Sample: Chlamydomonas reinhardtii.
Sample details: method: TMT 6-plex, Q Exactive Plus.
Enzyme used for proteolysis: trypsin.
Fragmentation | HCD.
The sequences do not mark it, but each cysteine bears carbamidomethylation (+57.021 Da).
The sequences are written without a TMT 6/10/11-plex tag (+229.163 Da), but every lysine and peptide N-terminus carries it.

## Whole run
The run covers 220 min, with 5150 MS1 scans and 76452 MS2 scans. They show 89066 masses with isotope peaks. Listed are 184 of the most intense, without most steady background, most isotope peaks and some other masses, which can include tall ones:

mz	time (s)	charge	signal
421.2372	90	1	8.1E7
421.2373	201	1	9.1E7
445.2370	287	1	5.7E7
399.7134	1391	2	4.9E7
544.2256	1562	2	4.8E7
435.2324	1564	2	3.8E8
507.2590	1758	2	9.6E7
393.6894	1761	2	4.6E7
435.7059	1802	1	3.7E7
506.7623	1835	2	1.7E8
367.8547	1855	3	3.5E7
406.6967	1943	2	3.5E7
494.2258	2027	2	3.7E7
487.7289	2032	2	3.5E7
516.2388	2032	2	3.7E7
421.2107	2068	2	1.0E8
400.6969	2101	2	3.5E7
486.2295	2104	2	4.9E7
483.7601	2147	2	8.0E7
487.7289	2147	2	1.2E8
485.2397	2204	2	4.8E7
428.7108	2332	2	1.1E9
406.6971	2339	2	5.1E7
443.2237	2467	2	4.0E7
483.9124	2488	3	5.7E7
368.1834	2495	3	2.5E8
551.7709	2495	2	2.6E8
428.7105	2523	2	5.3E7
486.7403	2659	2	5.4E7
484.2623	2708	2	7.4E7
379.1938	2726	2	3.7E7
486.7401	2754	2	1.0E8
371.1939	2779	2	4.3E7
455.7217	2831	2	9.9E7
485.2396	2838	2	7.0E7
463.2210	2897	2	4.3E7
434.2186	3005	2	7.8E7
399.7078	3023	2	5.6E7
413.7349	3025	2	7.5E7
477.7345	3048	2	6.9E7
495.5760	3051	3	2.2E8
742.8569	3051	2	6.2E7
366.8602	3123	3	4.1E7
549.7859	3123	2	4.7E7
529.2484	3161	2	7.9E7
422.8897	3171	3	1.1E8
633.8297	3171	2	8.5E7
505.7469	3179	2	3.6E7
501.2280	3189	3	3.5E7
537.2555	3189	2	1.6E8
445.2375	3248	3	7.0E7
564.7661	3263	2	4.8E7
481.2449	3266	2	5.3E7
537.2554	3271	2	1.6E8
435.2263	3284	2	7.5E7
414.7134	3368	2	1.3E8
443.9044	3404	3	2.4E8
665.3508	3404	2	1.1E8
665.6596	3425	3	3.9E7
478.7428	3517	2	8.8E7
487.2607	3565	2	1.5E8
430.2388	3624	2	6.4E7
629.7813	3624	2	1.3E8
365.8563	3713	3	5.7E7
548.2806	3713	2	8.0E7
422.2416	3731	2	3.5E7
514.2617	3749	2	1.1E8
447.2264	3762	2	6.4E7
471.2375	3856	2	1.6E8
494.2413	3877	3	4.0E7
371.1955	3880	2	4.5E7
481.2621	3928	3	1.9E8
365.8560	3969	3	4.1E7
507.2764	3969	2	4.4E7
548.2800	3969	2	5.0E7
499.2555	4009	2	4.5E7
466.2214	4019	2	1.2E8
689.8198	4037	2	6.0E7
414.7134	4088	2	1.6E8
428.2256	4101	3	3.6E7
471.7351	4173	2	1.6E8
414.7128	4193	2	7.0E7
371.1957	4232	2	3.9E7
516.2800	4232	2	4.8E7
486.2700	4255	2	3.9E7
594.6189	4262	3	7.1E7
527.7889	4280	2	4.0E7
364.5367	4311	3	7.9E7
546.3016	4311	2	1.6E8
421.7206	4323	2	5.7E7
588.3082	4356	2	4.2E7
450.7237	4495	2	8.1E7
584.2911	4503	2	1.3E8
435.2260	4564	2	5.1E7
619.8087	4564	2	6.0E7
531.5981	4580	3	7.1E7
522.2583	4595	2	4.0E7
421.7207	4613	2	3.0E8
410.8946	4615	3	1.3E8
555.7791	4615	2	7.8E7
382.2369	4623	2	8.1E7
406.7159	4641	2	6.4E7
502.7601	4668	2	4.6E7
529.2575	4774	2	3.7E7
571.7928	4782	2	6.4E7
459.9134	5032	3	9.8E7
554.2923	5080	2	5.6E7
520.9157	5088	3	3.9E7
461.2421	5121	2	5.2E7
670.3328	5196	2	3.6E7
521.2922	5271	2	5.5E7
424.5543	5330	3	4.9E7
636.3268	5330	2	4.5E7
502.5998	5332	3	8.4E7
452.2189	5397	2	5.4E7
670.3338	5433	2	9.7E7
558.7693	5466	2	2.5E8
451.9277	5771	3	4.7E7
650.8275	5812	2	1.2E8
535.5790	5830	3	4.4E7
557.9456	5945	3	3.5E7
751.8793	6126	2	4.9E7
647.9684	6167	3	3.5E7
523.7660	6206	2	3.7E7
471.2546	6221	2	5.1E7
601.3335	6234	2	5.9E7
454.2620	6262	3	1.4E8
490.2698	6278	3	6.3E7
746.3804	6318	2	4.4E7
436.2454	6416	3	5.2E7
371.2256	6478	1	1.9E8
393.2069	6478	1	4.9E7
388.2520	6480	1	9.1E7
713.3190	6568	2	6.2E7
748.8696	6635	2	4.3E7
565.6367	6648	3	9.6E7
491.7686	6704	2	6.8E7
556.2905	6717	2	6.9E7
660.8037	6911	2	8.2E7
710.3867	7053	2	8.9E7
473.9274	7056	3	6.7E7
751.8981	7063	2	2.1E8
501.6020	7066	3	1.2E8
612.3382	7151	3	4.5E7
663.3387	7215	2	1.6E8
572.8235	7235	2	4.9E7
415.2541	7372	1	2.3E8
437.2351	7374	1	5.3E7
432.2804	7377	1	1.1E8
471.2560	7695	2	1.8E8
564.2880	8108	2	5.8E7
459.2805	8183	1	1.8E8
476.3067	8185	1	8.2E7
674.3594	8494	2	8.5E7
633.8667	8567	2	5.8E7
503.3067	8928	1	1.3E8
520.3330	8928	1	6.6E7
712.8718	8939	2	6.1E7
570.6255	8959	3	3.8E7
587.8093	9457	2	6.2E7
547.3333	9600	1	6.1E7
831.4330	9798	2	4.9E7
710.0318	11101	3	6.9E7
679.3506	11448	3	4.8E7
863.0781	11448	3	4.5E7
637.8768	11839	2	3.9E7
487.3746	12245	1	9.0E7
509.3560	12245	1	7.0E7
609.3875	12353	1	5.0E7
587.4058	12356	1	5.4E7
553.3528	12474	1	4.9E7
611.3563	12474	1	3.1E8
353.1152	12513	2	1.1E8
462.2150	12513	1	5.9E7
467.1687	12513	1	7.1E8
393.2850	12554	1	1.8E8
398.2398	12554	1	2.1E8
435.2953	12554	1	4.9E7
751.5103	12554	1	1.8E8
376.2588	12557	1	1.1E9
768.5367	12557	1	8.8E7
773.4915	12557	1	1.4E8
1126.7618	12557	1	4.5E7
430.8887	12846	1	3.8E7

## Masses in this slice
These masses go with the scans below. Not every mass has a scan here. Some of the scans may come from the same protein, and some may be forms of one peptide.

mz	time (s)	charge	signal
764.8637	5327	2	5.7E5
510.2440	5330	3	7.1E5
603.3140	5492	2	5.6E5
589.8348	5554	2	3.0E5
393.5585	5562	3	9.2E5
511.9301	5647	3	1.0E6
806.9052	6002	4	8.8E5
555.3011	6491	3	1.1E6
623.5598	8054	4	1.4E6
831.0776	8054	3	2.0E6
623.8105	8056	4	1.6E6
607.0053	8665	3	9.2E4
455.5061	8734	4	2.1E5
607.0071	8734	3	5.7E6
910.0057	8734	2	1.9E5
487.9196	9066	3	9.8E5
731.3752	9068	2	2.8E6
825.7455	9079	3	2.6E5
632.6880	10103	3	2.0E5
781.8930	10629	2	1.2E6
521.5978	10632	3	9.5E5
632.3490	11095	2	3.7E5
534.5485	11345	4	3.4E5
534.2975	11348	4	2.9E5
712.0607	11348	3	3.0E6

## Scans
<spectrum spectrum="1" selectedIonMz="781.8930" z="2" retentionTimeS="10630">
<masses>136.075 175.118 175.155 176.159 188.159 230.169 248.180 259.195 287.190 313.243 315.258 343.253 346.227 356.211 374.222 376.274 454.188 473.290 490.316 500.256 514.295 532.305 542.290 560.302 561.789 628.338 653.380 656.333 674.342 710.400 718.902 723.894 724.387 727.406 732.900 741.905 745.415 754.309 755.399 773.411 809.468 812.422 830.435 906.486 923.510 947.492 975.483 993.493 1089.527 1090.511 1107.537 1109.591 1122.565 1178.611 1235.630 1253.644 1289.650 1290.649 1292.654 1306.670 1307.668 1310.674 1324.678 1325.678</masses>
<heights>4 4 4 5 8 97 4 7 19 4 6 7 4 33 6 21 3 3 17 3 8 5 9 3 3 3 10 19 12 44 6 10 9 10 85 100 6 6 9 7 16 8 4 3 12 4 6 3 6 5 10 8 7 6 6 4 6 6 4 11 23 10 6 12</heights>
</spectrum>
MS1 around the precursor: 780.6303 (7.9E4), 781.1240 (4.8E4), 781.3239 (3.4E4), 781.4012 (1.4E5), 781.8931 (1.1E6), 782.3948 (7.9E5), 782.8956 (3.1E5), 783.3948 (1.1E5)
Possible identities:
1) GS[Phospho]WNVGYNK - 0.99
From: Outer dynein arm protein 1 (ODA1, A8JF70)
Fragment assignments: imm(Y) at 136.08; intact tag at 230.17; a1 at 259.20; b1 at 287.19; b2-98 at 356.21; y1 at 376.27; b2 at 454.19; y2-17 at 473.29; y2 at 490.32; b3-98 at 542.29; y3 at 653.38; b4-98 at 656.33; y4 at 710.40; parent-98^2+ at 732.90; b4 at 754.31; b5-98 at 755.40; y5 at 809.47; b6-98 at 812.42; y6-17 at 906.49; y6 at 923.51; b7-98 at 975.48; b8-98 at 1089.53; y7 at 1109.59; y8-98 at 1178.61

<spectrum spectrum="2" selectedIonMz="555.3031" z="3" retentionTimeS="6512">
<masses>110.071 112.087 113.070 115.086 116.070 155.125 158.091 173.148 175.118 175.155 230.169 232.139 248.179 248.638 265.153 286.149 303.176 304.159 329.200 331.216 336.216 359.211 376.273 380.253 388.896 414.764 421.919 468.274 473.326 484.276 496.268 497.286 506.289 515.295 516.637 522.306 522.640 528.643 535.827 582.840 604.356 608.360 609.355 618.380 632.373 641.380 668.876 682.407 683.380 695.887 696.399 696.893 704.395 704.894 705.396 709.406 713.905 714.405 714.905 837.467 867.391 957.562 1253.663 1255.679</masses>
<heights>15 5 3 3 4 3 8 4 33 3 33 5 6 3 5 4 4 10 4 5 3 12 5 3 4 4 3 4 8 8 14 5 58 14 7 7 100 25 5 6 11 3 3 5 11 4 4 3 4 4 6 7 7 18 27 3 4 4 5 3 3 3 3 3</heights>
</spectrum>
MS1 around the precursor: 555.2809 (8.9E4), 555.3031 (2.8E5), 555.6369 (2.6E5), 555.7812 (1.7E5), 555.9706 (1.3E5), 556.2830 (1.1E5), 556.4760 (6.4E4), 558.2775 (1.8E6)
Possible identities:
1) EHLES[Phospho]KVQR - 0.99
From: Outer dynein arm protein 1 (ODA1, A8JF70)
Fragment assignments: imm(H) at 110.07; imm(R-17) at 112.09; y1-17 at 158.09; y1 at 175.12; intact tag at 230.17; b2^2+ at 248.64; y2-17 at 286.15; y2 at 303.18; a1 at 331.22; b1 at 359.21; y4^2+ at 380.25; y5-98^2+ at 414.76; a2 at 468.27; b2 at 496.27; parent-98^3+ at 522.64; y7-98^2+ at 535.83; b6-98^2+ at 582.84; y8-98^2+ at 604.36; b3 at 609.36; b7-98^2+ at 632.37; b8-98^2+ at 696.40; y6-98 at 957.56

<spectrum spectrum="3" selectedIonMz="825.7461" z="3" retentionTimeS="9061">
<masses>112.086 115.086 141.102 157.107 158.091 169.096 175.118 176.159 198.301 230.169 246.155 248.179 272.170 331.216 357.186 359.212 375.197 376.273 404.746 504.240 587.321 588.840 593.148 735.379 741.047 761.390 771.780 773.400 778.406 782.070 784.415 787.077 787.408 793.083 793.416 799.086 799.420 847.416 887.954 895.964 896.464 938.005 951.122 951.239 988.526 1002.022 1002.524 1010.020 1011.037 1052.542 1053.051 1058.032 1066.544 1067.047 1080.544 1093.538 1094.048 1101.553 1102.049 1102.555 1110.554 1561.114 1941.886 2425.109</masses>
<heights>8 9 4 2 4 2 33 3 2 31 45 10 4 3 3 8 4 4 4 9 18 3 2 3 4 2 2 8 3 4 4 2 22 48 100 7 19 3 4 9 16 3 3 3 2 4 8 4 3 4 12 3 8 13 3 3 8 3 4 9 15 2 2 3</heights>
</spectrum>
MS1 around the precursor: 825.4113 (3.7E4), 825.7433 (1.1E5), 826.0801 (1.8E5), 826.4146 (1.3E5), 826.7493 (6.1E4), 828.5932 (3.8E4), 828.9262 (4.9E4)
Possible identities:
1) ELDMTKS[Phospho]RELTEEEAR - 0.80
2) ELDMT[Phospho]KSRELTEEEAR - 0.10
3) ELDMTKSRELT[Phospho]EEEAR - 0.05
From: Outer dynein arm protein 1 (ODA1, A8JF70)
Fragment assignments under the best match: imm(R-17) at 112.09; y1-18 at 157.11; y1-17 at 158.09; y1 at 175.12; intact tag at 230.17; y2 at 246.16; a1 at 331.22; y3-18 at 357.19; b1 at 359.21; y3 at 375.20; y4 at 504.24; b3 at 587.32; b6^2+ at 588.84; parent-98^3+ at 793.08; parent-98^3+ isotope at 793.42; y7 at 847.42; y13-98^2+ at 895.96; y13-98^2+ isotope at 896.46; b13-98^2+ at 1002.02; b13-98^2+ isotope at 1002.52; y15-98^2+ at 1010.02; b14-98^2+ at 1066.54; b14-98^2+ isotope at 1067.05

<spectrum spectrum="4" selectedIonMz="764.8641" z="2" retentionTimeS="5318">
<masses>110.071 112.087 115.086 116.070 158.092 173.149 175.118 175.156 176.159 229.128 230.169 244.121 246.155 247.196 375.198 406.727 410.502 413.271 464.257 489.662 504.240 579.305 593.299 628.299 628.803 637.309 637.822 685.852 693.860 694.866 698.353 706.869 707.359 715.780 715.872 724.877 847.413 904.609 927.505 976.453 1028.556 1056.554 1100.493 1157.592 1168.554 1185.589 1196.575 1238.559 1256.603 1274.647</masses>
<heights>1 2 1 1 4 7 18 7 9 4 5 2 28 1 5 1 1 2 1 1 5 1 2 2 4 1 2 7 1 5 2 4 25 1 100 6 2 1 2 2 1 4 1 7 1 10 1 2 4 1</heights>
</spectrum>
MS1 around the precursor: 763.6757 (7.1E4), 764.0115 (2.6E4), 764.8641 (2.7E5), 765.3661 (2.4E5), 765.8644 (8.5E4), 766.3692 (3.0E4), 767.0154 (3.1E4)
Possible identities:
1) S[Phospho]RELTEEEAR - 0.99
From: Outer dynein arm protein 1 (ODA1, A8JF70)
Fragment assignments: imm(R-17) at 112.09; y1-17 at 158.09; y1 at 175.12; y2-17 at 229.13; intact tag at 230.17; y2 at 246.16; y3 at 375.20; b6-98^2+ at 464.26; y4 at 504.24; b8-98^2+ at 593.30; parent-98^2+ at 715.87; y7 at 847.41; b6-98 at 927.51; y8 at 976.45; b7-98 at 1056.55; b8-98 at 1185.59

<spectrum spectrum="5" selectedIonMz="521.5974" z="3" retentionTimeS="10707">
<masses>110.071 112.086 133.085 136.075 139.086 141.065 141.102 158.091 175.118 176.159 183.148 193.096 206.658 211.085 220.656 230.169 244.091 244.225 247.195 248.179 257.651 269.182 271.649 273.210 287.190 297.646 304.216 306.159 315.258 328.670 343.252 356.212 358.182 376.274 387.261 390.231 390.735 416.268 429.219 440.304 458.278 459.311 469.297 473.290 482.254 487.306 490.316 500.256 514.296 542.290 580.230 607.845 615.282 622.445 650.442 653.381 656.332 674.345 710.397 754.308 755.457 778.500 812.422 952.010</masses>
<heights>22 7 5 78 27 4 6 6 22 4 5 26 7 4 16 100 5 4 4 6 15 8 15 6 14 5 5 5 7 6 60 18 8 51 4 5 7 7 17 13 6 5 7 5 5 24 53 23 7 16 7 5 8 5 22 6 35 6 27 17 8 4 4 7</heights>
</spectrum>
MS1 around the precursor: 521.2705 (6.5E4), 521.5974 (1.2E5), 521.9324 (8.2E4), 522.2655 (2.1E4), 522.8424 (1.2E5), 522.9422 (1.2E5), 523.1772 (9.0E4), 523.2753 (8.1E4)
Same neutral mass as scan 1, at another charge. The peaks in common include that scan's b1, b4, y1, y2, y3 and y4.
Possible identities:
1) GS[Phospho]WNVGYNK - 0.99
From: Outer dynein arm protein 1 (ODA1, A8JF70)
Fragment assignments: imm(Y) at 136.08; intact tag at 230.17; b1 at 287.19; b2-98 at 356.21; y1 at 376.27; y2-17 at 473.29; y2 at 490.32; b3-98 at 542.29; y3 at 653.38; b4-98 at 656.33; y4 at 710.40; b4 at 754.31; b6-98 at 812.42

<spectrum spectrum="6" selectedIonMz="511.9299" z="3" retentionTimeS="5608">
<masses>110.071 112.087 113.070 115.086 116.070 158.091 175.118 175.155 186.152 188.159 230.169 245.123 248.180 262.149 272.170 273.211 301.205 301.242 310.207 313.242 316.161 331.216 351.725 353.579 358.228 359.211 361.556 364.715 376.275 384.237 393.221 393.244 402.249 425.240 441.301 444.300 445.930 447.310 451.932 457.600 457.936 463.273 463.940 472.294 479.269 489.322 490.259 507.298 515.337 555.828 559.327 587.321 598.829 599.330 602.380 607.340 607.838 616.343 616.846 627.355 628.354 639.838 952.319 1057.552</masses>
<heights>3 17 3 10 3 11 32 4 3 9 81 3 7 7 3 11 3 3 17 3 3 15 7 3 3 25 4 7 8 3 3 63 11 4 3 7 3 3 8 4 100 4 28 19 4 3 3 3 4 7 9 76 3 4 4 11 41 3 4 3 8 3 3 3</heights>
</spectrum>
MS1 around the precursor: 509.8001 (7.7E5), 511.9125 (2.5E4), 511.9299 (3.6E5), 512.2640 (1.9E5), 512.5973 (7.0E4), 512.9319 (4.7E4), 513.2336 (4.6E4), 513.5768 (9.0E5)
Possible identities:
1) ELDM[Oxidation]T[Phospho]KSR - 0.95
From: Outer dynein arm protein 1 (ODA1, A8JF70)
Fragment assignments: imm(R-17) at 112.09; y1-17 at 158.09; y1 at 175.12; intact tag at 230.17; y2-17 at 245.12; y2 at 262.15; y3-18^2+ at 301.21; y3^2+ at 310.21; a1 at 331.22; y4-98^2+ at 351.73; b1 at 359.21; y5-98^2+ at 425.24; a2 at 444.30; b2 at 472.29; parent-98^3+ at 479.27; a3 at 559.33; b3 at 587.32; y3-17 at 602.38

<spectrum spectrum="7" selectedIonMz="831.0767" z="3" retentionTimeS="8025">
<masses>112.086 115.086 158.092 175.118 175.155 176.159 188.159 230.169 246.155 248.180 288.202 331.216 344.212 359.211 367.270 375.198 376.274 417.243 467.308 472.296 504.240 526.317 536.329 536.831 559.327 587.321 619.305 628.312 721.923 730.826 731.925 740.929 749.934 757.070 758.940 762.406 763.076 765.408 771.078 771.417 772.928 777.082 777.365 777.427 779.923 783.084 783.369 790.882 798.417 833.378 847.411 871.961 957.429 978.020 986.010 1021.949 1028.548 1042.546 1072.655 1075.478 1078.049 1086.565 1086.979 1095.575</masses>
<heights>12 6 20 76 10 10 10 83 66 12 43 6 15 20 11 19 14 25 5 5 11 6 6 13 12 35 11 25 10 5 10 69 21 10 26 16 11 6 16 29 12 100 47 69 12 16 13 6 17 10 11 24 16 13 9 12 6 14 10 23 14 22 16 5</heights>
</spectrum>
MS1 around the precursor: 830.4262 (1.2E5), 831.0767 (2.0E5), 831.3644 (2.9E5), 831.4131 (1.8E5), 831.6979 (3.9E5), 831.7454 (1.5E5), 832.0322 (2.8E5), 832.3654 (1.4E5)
Compared with scan 6, the neutral mass is about 957.44 Da heavier. The peaks in common include that scan's b1, b2, b3 and y1.
Possible identities:
1) ELDM[Oxidation]TKS[Phospho]RELTEEEAR - 0.85
2) ELDM[Oxidation]T[Phospho]KSRELTEEEAR - 0.10
From: Outer dynein arm protein 1 (ODA1, A8JF70)
Fragment assignments under the best match: imm(R-17) at 112.09; y1-17 at 158.09; y1 at 175.12; intact tag at 230.17; y2 at 246.16; a1 at 331.22; b1 at 359.21; y3 at 375.20; b2 at 472.30; y4 at 504.24; a3 at 559.33; b3 at 587.32; y11-98^2+ at 779.92; parent-98^3+ at 798.42; y7 at 847.41

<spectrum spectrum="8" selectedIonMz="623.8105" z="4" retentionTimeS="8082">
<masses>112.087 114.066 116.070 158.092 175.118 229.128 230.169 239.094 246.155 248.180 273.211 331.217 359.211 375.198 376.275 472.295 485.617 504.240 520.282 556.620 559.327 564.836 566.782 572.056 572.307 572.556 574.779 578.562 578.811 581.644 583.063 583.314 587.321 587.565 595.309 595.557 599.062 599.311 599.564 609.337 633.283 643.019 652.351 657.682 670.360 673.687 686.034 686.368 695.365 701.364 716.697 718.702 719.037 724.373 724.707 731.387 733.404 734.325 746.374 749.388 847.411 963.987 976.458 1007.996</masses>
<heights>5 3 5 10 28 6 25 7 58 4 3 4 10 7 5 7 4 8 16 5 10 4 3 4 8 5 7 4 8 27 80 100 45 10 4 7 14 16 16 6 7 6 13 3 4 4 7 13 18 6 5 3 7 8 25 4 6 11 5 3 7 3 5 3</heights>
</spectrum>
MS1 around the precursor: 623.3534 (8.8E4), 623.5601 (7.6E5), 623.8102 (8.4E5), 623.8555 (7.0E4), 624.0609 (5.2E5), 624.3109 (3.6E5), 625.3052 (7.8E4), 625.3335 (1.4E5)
Possible identities:
1) ELDM[Oxidation]TKS[Phospho]RELTEEEAR selected as M+1 - 0.65
2) ELDM[Oxidation]T[Phospho]KSRELTEEEAR selected as M+1 - 0.35
From: Outer dynein arm protein 1 (ODA1, A8JF70)
Fragment assignments under the best match: imm(R-17) at 112.09; y1-17 at 158.09; y1 at 175.12; y2-17 at 229.13; intact tag at 230.17; y2 at 246.16; a1 at 331.22; b1 at 359.21; y3 at 375.20; b2 at 472.30; y4 at 504.24; a3 at 559.33; y9^2+ at 566.78; b3 at 587.32; parent-98^4+ at 599.06; parent-98^4+ isotope at 599.31; parent-98^4+ 2nd isotope at 599.56; y5 at 633.28; b4-64 at 670.36; y6 at 734.33; y7 at 847.41; y8 at 976.46

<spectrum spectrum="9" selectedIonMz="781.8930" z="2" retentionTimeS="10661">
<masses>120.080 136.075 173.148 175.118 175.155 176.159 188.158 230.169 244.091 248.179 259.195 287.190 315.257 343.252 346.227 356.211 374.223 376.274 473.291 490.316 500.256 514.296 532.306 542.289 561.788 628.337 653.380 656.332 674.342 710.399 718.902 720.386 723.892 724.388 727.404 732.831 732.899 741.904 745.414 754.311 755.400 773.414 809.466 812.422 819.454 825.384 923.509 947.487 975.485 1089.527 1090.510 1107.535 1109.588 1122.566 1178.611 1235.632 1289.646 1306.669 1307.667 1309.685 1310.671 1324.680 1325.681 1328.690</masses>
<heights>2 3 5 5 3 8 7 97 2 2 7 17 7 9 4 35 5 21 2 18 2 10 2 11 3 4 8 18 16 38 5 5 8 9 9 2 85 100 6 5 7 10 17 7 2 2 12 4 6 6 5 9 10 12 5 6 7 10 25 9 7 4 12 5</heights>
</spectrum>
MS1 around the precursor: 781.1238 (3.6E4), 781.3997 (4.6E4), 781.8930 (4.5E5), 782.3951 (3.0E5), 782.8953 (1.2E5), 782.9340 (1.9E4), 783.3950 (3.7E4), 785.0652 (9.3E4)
Same precursor as scan 1. Shared peaks include scan 1's b4, y1, y2, y3, y4, y5, y6 and y7.
Possible identities:
1) GS[Phospho]WNVGYNK - 0.99
From: Outer dynein arm protein 1 (ODA1, A8JF70)
Fragment assignments: imm(Y) at 136.08; intact tag at 230.17; a1 at 259.20; b1 at 287.19; b2-98 at 356.21; y1 at 376.27; y2-17 at 473.29; y2 at 490.32; b3-98 at 542.29; y3 at 653.38; b4-98 at 656.33; y4 at 710.40; parent-98^2+ at 732.90; b4 at 754.31; b5-98 at 755.40; y5 at 809.47; b6-98 at 812.42; y6 at 923.51; b7-98 at 975.49; b8-98 at 1089.53; y7 at 1109.59; y8-98 at 1178.61

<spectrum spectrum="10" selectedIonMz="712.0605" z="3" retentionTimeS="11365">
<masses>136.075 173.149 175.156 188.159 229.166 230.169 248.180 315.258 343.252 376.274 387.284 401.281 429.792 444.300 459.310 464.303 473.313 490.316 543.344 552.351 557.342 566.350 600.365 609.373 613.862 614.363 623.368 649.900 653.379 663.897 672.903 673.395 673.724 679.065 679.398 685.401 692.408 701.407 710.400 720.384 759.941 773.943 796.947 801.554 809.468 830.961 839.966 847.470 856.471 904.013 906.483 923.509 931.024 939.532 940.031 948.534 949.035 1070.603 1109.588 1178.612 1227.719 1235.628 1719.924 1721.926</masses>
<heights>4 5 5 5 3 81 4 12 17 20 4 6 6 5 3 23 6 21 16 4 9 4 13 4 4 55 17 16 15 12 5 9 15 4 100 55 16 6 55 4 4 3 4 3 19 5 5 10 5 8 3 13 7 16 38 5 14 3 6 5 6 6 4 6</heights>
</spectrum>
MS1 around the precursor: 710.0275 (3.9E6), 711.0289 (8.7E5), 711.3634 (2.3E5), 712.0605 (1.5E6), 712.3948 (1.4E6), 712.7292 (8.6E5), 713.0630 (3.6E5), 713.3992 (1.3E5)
Relative to scan 1, the neutral mass is about 571.39 Da heavier. Shared peaks include that scan's y1, y2, y3, y4, y5, y6 and y7.
Possible identities:
1) ITKGS[Phospho]WNVGYNK - 0.99
From: Outer dynein arm protein 1 (ODA1, A8JF70)
Fragment assignments: imm(Y) at 136.08; intact tag at 230.17; a1 at 315.26; b1 at 343.25; y1 at 376.27; b3^2+ at 401.28; b4^2+ at 429.79; b2 at 444.30; internal TK at 459.31; b5-98^2+ at 464.30; y2 at 490.32; b6-98^2+ at 557.34; b7-98^2+ at 614.36; y3 at 653.38; b8-98^2+ at 663.90; parent-98^3+ at 679.40; b9-98^2+ at 692.41; y4 at 710.40; b10-98^2+ at 773.94; y10-98^2+ at 796.95; b3 at 801.55; y5 at 809.47; b11-98^2+ at 830.96; y11-98^2+ at 847.47; y6-17 at 906.48; y6 at 923.51; y7 at 1109.59; y8-98 at 1178.61; b7-98 at 1227.72; y9-98 at 1235.63

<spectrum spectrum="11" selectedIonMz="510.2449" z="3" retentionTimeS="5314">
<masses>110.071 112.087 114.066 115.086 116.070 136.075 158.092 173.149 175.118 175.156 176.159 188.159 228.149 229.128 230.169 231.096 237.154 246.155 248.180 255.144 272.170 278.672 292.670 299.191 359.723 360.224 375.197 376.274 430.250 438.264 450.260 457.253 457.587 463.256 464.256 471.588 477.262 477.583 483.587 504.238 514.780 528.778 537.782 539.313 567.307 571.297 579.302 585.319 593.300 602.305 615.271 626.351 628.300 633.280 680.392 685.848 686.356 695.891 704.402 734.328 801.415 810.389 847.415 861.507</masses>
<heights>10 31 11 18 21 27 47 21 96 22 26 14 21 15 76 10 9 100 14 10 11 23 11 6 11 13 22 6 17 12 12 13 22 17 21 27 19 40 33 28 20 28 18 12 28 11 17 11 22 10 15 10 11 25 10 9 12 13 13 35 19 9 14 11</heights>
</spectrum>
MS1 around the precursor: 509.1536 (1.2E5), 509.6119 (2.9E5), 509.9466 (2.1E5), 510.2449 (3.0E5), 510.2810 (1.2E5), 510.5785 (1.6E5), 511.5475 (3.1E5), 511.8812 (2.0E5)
Same neutral mass as scan 4, in a different charge state and at about the same time. The peaks in common include that scan's y1, y2, y3, y4 and y7.
Possible identities:
1) S[Phospho]RELTEEEAR - 0.98
From: Outer dynein arm protein 1 (ODA1, A8JF70)
Fragment assignments: imm(R-17) at 112.09; y1-17 at 158.09; y1 at 175.12; b2-98^2+ at 228.15; y2-17 at 229.13; intact tag at 230.17; internal TE at 231.10; y2 at 246.16; b3-98^2+ at 292.67; y3 at 375.20; b6-98^2+ at 464.26; parent-98^3+ at 477.58; y4 at 504.24; b7-98^2+ at 528.78; b8-98^2+ at 593.30; y5-18 at 615.27; y5 at 633.28; y6 at 734.33; y7 at 847.42

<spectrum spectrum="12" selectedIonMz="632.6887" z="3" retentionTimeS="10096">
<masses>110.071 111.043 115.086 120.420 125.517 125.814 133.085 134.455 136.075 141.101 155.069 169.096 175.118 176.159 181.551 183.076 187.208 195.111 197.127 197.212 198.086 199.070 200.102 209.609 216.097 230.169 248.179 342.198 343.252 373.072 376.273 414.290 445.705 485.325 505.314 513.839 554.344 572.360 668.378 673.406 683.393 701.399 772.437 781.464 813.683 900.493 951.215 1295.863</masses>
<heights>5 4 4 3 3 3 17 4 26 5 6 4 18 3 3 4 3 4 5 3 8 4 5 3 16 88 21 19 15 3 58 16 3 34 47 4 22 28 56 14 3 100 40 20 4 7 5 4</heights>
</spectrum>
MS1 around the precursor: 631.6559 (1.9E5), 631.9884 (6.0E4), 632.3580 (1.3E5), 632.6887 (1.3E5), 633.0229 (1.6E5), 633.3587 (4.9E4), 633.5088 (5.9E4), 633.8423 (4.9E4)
Possible identities:
1) LAASEAQSQLYEK - 0.99
From: Outer dynein arm protein 1 (ODA1, A8JF70)
Fragment assignments: imm(Y) at 136.08; internal QS-18 at 198.09; internal AQ at 200.10; internal QS at 216.10; intact tag at 230.17; b1 at 343.25; y1 at 376.27; b2 at 414.29; b3 at 485.33; y2 at 505.31; b4-18 at 554.34; b4 at 572.36; y3 at 668.38; a5 at 673.41; b5-18 at 683.39; b5 at 701.40; b6 at 772.44; y4 at 781.46; b7 at 900.49

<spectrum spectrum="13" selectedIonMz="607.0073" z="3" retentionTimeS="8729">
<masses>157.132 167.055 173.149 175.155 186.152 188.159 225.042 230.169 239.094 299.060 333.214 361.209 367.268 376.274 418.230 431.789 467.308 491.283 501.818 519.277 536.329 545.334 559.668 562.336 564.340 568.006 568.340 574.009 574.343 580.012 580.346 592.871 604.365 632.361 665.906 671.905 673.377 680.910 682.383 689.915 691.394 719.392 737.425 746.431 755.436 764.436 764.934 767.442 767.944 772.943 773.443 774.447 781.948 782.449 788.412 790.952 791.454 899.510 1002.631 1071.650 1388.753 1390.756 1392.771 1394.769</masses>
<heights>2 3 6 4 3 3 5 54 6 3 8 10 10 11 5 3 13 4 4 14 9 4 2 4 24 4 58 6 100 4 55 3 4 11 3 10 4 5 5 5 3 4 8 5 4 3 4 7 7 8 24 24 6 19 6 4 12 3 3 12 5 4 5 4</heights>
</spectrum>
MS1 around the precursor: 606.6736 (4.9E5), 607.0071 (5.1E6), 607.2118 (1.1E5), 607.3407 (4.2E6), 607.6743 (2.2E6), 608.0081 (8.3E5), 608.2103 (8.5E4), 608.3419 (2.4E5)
Possible identities:
1) MGTLSS[Phospho]AEKK - 0.99
From: Outer dynein arm protein 1 (ODA1, A8JF70)
Fragment assignments: intact tag at 230.17; a1 at 333.21; b1 at 361.21; y2^2+ at 367.27; y1 at 376.27; b2 at 418.23; y3^2+ at 431.79; y4^2+ at 467.31; a3 at 491.28; y5-98^2+ at 501.82; b3 at 519.28; y6-98^2+ at 545.33; parent-98^3+ at 574.34; a4 at 604.37; b4 at 632.36; b9-98^2+ at 673.38; y9-98^2+ at 680.91; a5 at 691.39; b5 at 719.39; b6-98 at 788.41; y5-98 at 1002.63

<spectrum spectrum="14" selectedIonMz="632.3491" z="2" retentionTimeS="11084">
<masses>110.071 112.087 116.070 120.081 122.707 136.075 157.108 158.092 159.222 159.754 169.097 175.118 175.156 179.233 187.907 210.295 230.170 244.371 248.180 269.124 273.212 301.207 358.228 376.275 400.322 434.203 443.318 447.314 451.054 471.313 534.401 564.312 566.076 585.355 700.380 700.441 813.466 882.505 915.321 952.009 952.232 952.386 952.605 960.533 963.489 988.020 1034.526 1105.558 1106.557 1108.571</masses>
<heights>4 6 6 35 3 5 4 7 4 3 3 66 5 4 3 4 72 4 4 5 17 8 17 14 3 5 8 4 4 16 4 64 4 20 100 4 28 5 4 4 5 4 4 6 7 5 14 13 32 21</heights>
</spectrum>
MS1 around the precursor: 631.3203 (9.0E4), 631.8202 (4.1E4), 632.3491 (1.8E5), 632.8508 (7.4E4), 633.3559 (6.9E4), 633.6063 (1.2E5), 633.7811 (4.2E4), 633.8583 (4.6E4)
Possible identities:
1) AGINDLFER - 0.99
From: Outer dynein arm protein 1 (ODA1, A8JF70)
Fragment assignments: imm(R-17) at 112.09; imm(F) at 120.08; y1-18 at 157.11; y1-17 at 158.09; y1 at 175.12; intact tag at 230.17; a1 at 273.21; b1 at 301.21; b2 at 358.23; y3-17 at 434.20; a3 at 443.32; b3 at 471.31; y4 at 564.31; b4 at 585.36; b5 at 700.38; b6 at 813.47; b7 at 960.53; y8 at 963.49

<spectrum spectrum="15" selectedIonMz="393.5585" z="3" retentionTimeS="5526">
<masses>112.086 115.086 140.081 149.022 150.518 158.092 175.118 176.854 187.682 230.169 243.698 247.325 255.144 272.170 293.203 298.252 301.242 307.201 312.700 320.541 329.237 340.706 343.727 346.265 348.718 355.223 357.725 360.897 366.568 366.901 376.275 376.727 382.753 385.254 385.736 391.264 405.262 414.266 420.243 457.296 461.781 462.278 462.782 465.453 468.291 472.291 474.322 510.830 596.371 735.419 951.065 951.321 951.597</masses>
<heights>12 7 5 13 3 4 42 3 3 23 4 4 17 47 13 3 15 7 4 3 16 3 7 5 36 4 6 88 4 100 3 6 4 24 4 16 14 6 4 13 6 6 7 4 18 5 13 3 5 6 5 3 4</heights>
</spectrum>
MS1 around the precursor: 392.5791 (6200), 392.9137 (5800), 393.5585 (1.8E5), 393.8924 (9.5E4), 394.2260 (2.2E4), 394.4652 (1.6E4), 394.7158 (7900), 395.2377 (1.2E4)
Possible identities:
1) VQRT[Phospho]LPR - 0.99
From: Outer dynein arm protein 1 (ODA1, A8JF70)
Fragment assignments: imm(R-17) at 112.09; y1-17 at 158.09; y1 at 175.12; intact tag at 230.17; y2-17 at 255.14; y2 at 272.17; a1 at 301.24; b3^2+ at 307.20; y5-98^2+ at 312.70; b1 at 329.24; b4-98^2+ at 348.72; parent-98^3+ at 360.90; y6-98^2+ at 376.73; y3 at 385.25; b5-98^2+ at 405.26; b2 at 457.30; y4-98 at 468.29; b3-17 at 596.37

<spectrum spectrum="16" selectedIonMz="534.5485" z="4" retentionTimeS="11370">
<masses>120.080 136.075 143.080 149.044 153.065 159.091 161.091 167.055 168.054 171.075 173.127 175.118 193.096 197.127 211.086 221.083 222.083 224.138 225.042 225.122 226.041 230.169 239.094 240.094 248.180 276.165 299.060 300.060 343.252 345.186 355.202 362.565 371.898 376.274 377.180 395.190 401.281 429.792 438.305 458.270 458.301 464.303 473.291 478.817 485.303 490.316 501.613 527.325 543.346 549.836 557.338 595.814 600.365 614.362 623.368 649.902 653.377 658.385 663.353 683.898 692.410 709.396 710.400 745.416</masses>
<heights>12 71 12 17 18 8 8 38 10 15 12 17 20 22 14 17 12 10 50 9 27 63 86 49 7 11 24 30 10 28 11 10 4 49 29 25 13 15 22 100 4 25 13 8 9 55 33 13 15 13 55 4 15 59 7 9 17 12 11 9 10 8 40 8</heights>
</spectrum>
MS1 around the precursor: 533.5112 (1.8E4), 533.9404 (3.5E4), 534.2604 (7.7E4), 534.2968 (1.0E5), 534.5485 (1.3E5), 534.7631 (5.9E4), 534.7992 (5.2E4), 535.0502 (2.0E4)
Possible identities:
1) ITKGS[Phospho]WNVGYNK selected as M+1 - 0.98
From: Outer dynein arm protein 1 (ODA1, A8JF70)
Fragment assignments: imm(Y) at 136.08; imm(W) at 159.09; intact tag at 230.17; b1 at 343.25; y1 at 376.27; b3^2+ at 401.28; b4^2+ at 429.79; b5-98^2+ at 464.30; y2-17 at 473.29; y2 at 490.32; b6-98^2+ at 557.34; b7-98^2+ at 614.36; y3 at 653.38; b7^2+ at 663.35; b9-98^2+ at 692.41; y4 at 710.40

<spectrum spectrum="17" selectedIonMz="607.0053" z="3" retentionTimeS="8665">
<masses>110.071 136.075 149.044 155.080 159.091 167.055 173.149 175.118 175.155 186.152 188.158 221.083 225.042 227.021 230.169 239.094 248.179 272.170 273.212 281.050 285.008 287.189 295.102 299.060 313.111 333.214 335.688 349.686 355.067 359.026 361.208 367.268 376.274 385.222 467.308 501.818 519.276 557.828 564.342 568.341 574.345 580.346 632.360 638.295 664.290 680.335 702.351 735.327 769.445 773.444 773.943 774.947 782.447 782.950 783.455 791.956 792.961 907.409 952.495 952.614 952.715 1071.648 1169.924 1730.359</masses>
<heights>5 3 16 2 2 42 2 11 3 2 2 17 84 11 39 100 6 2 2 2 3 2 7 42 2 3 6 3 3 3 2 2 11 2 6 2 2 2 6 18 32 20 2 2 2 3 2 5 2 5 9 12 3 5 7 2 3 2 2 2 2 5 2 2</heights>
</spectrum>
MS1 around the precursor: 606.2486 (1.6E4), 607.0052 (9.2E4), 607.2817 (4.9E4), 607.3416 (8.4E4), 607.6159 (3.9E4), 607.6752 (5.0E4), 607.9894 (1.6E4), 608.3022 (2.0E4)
The same precursor as scan 13. Recurring here: scan 13's b1, b3, b4, y1, y2^2+ and y4^2+.
Possible identities:
1) MGTLSS[Phospho]AEKK - 0.85
2) MGTLS[Phospho]SAEKK - 0.05
From: Outer dynein arm protein 1 (ODA1, A8JF70)
Fragment assignments under the best match: intact tag at 230.17; a1 at 333.21; b1 at 361.21; y2^2+ at 367.27; y1 at 376.27; y4^2+ at 467.31; y5-98^2+ at 501.82; b3 at 519.28; parent-98^3+ at 574.35; b4 at 632.36

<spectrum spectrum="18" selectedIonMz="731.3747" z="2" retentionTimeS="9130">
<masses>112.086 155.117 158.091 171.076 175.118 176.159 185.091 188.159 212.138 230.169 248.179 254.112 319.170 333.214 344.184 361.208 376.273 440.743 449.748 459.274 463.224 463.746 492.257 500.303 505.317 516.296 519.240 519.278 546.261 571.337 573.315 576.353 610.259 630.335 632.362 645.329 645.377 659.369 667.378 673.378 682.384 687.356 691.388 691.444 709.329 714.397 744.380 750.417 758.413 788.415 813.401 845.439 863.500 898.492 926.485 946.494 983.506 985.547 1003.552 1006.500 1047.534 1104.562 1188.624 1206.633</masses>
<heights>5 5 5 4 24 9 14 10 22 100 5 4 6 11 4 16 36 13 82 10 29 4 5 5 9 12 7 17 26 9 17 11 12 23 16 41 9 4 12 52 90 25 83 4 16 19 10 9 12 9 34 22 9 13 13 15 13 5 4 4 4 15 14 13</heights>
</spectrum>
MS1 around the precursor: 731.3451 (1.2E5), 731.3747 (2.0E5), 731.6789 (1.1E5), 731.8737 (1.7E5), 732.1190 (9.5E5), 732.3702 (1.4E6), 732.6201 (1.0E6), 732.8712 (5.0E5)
Relative to scan 17, this peptide measures about 357.26 Da lighter. Recurring here: scan 17's b1, b3, b4 and y1.
Possible identities:
1) MGTLSS[Phospho]AEK - 0.85
2) MGTLS[Phospho]SAEK - 0.15
From: Outer dynein arm protein 1 (ODA1, A8JF70)
Fragment assignments under the best match: intact tag at 230.17; a1 at 333.21; b1 at 361.21; y1 at 376.27; y2 at 505.32; b3 at 519.28; y3 at 576.35; b4 at 632.36; y4-98 at 645.38; parent-98^2+ at 682.38; b6-98 at 788.42; y8-98 at 1003.55

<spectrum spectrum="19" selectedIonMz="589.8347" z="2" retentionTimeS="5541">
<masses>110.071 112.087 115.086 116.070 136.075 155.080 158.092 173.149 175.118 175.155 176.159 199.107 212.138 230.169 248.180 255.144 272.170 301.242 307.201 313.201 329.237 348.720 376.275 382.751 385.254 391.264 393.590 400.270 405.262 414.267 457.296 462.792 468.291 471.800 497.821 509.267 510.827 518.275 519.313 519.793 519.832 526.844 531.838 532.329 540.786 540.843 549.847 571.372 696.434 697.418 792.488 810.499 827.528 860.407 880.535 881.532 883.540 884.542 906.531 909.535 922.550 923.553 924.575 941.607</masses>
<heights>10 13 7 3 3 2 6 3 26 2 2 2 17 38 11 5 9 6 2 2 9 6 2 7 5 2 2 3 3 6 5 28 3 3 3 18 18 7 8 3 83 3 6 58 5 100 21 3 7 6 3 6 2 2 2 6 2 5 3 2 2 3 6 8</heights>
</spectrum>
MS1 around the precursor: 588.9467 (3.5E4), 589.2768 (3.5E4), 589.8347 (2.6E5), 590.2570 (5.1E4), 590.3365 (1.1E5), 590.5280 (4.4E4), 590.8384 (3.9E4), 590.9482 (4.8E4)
Same neutral mass as scan 15, in a different charge state and at about the same time. The peaks in common include that scan's b1, b2, y1, y2 and y3.
Possible identities:
1) VQRT[Phospho]LPR - 0.99
From: Outer dynein arm protein 1 (ODA1, A8JF70)
Fragment assignments: imm(R-17) at 112.09; y1-17 at 158.09; y1 at 175.12; intact tag at 230.17; y2-17 at 255.14; y2 at 272.17; a1 at 301.24; b1 at 329.24; b4-98^2+ at 348.72; y3 at 385.25; b5-98^2+ at 405.26; b2 at 457.30; y4-98 at 468.29; parent-98^2+ at 540.84; b4-98 at 696.43

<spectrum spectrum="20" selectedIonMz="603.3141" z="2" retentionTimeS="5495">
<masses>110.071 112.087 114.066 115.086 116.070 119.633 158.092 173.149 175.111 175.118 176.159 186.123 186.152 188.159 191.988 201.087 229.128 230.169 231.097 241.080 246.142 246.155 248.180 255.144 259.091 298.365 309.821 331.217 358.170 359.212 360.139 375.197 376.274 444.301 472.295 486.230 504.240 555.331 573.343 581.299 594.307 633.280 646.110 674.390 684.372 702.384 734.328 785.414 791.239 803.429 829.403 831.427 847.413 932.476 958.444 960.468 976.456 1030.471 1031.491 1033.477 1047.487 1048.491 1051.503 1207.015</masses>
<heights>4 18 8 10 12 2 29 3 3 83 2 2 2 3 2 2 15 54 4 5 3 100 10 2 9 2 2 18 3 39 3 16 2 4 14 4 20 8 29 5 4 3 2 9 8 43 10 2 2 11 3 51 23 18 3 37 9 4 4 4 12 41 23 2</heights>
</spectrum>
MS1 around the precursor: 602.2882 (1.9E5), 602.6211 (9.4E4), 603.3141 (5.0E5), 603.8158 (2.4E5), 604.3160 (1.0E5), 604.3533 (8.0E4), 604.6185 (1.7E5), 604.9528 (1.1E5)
Relative to scan 11, the neutral mass is about 323.10 Da lighter. The peaks in common include that scan's y1, y2, y3, y4, y5, y6 and y7.
Possible identities:
1) ELTEEEAR - 0.99
From: Outer dynein arm protein 1 (ODA1, A8JF70)
Fragment assignments: imm(R-17) at 112.09; y1-17 at 158.09; y1 at 175.12; internal EA at 201.09; y2-17 at 229.13; intact tag at 230.17; internal TE at 231.10; internal EE-18 at 241.08; y2 at 246.16; internal EE at 259.09; a1 at 331.22; y3-17 at 358.17; b1 at 359.21; internal TEE at 360.14; y3 at 375.20; a2 at 444.30; b2 at 472.30; y4-18 at 486.23; y4 at 504.24; b3-18 at 555.33; b3 at 573.34; parent-18^2+ at 594.31; y5 at 633.28; a4 at 674.39; b4-18 at 684.37; b4 at 702.38; y6 at 734.33; a5 at 803.43; y7-18 at 829.40; b5 at 831.43; y7 at 847.41; a6 at 932.48; b6 at 960.47

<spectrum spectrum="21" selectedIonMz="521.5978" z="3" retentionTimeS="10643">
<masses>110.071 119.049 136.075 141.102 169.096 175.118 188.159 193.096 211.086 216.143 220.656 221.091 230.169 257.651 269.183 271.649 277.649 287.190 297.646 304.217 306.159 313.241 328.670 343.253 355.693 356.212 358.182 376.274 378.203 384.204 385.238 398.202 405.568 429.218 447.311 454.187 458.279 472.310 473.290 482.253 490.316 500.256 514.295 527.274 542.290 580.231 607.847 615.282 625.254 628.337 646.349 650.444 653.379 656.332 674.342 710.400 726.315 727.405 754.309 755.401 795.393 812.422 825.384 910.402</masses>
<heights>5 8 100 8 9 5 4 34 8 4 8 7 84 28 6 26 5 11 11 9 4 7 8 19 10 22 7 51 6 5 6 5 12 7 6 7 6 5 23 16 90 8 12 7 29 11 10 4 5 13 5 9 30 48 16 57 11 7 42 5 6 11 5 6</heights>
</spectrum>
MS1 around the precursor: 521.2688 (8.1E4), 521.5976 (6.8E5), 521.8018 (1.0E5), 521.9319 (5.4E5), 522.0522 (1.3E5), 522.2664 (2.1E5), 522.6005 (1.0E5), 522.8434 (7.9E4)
Same neutral mass as scan 1, at another charge and at about the same time. Recurring here: scan 1's b1, b2, b4, y1, y2, y3 and y4.
Possible identities:
1) GS[Phospho]WNVGYNK - 0.99
From: Outer dynein arm protein 1 (ODA1, A8JF70)
Fragment assignments: imm(Y) at 136.08; internal GY-28 at 193.10; internal GY at 221.09; intact tag at 230.17; b1 at 287.19; b2-98 at 356.21; y1 at 376.27; b2 at 454.19; y2-17 at 473.29; y2 at 490.32; b3-98 at 542.29; y3 at 653.38; b4-98 at 656.33; y4 at 710.40; a4 at 726.32; b4 at 754.31; b5-98 at 755.40; b6-98 at 812.42; b6 at 910.40

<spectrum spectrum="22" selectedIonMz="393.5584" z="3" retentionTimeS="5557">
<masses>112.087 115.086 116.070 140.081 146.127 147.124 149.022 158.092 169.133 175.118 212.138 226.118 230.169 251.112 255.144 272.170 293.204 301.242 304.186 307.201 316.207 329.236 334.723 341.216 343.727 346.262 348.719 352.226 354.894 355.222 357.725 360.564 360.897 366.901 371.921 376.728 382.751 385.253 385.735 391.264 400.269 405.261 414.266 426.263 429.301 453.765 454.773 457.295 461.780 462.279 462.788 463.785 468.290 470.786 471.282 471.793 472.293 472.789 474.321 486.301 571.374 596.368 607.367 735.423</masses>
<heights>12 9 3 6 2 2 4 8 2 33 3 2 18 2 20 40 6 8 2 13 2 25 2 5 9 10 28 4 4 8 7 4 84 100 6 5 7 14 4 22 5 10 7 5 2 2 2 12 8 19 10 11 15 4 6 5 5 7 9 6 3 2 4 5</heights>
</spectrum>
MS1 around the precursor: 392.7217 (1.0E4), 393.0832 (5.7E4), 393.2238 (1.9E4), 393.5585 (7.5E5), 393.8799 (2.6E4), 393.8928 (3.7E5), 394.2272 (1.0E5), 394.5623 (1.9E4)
Same precursor as scan 15. The peaks in common include that scan's b1, b2, b3^2+, y1, y2 and y3.
Possible identities:
1) VQRT[Phospho]LPR - 0.99
From: Outer dynein arm protein 1 (ODA1, A8JF70)
Fragment assignments: imm(R-17) at 112.09; y1-17 at 158.09; y1 at 175.12; intact tag at 230.17; y2-17 at 255.14; y2 at 272.17; a1 at 301.24; b3^2+ at 307.20; b1 at 329.24; b4-98^2+ at 348.72; parent-98^3+ at 360.90; y6-98^2+ at 376.73; y3 at 385.25; b5-98^2+ at 405.26; a2 at 429.30; b2 at 457.30; y4-98 at 468.29; b3-17 at 596.37

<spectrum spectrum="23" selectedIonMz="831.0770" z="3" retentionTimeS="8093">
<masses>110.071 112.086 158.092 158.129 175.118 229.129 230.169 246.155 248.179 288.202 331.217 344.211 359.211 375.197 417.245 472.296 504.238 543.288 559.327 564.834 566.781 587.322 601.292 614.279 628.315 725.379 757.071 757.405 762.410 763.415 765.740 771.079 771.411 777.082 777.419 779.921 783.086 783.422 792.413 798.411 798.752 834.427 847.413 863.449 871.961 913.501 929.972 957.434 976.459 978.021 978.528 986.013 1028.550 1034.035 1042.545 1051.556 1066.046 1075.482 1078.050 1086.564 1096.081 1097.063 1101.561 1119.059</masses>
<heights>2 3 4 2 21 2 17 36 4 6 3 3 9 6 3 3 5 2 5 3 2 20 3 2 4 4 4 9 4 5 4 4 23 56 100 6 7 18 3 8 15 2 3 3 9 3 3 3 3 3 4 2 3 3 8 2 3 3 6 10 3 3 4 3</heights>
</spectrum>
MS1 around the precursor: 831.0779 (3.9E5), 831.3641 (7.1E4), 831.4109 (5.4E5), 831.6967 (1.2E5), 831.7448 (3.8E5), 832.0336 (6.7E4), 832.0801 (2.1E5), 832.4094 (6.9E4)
Same precursor as scan 7. Shared peaks include that scan's b1, b2, b3, y1, y2, y3, y4 and y7.
Possible identities:
1) ELDM[Oxidation]TKS[Phospho]RELTEEEAR - 0.98
From: Outer dynein arm protein 1 (ODA1, A8JF70)
Fragment assignments: imm(R-17) at 112.09; y1-17 at 158.09; y1 at 175.12; y2-17 at 229.13; intact tag at 230.17; y2 at 246.16; a1 at 331.22; b1 at 359.21; y3 at 375.20; b2 at 472.30; y4 at 504.24; a3 at 559.33; y9^2+ at 566.78; b3 at 587.32; y10-98^2+ at 601.29; b5-64 at 771.41; y11-98^2+ at 779.92; parent-98^3+ at 798.41; parent-98^3+ isotope at 798.75; y7 at 847.41; b11^2+ at 929.97; y8 at 976.46

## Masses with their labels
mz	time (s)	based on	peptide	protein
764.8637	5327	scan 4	S[Phospho]RELTEEEAR	ODA1
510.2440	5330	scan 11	S[Phospho]RELTEEEAR	ODA1
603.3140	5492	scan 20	ELTEEEAR	ODA1
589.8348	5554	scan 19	VQRT[Phospho]LPR	ODA1
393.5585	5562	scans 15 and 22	VQRT[Phospho]LPR	ODA1
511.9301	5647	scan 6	ELDM[Oxidation]T[Phospho]KSR	ODA1
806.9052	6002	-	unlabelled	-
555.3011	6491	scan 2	EHLES[Phospho]KVQR	ODA1
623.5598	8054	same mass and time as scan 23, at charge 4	ELDM[Oxidation]TKS[Phospho]RELTEEEAR	ODA1
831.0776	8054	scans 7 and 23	ELDM[Oxidation]TKS[Phospho]RELTEEEAR	ODA1
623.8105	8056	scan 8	ELDM[Oxidation]TKS[Phospho]RELTEEEAR selected as M+1 (site uncertain)	ODA1
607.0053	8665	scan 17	MGTLSS[Phospho]AEKK (site uncertain)	ODA1
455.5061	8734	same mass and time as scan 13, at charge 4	MGTLSS[Phospho]AEKK	ODA1
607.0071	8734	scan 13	MGTLSS[Phospho]AEKK	ODA1
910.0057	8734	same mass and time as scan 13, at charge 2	MGTLSS[Phospho]AEKK	ODA1
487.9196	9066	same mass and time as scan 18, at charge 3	MGTLSS[Phospho]AEK (site uncertain)	ODA1
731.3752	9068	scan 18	MGTLSS[Phospho]AEK (site uncertain)	ODA1
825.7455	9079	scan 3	ELDMTKS[Phospho]RELTEEEAR (site uncertain)	ODA1
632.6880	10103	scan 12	LAASEAQSQLYEK	ODA1
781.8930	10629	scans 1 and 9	GS[Phospho]WNVGYNK	ODA1
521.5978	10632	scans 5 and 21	GS[Phospho]WNVGYNK	ODA1
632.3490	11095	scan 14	AGINDLFER	ODA1
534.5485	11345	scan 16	ITKGS[Phospho]WNVGYNK selected as M+1	ODA1
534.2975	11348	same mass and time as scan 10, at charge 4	ITKGS[Phospho]WNVGYNK	ODA1
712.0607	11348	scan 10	ITKGS[Phospho]WNVGYNK	ODA1

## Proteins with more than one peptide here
- Scans 1, 2, 3, 4, 5, 6, 7, 8, 9, 10, 11, 12, 13, 14, 15, 16, 17, 18, 19, 20, 21, 22 and 23: 12 peptides of Outer dynein arm protein 1 (ODA1, A8JF70). These scans cover residues 262-271, 274-285, 366-394, 408-416 and 514-526 of its 552 residues.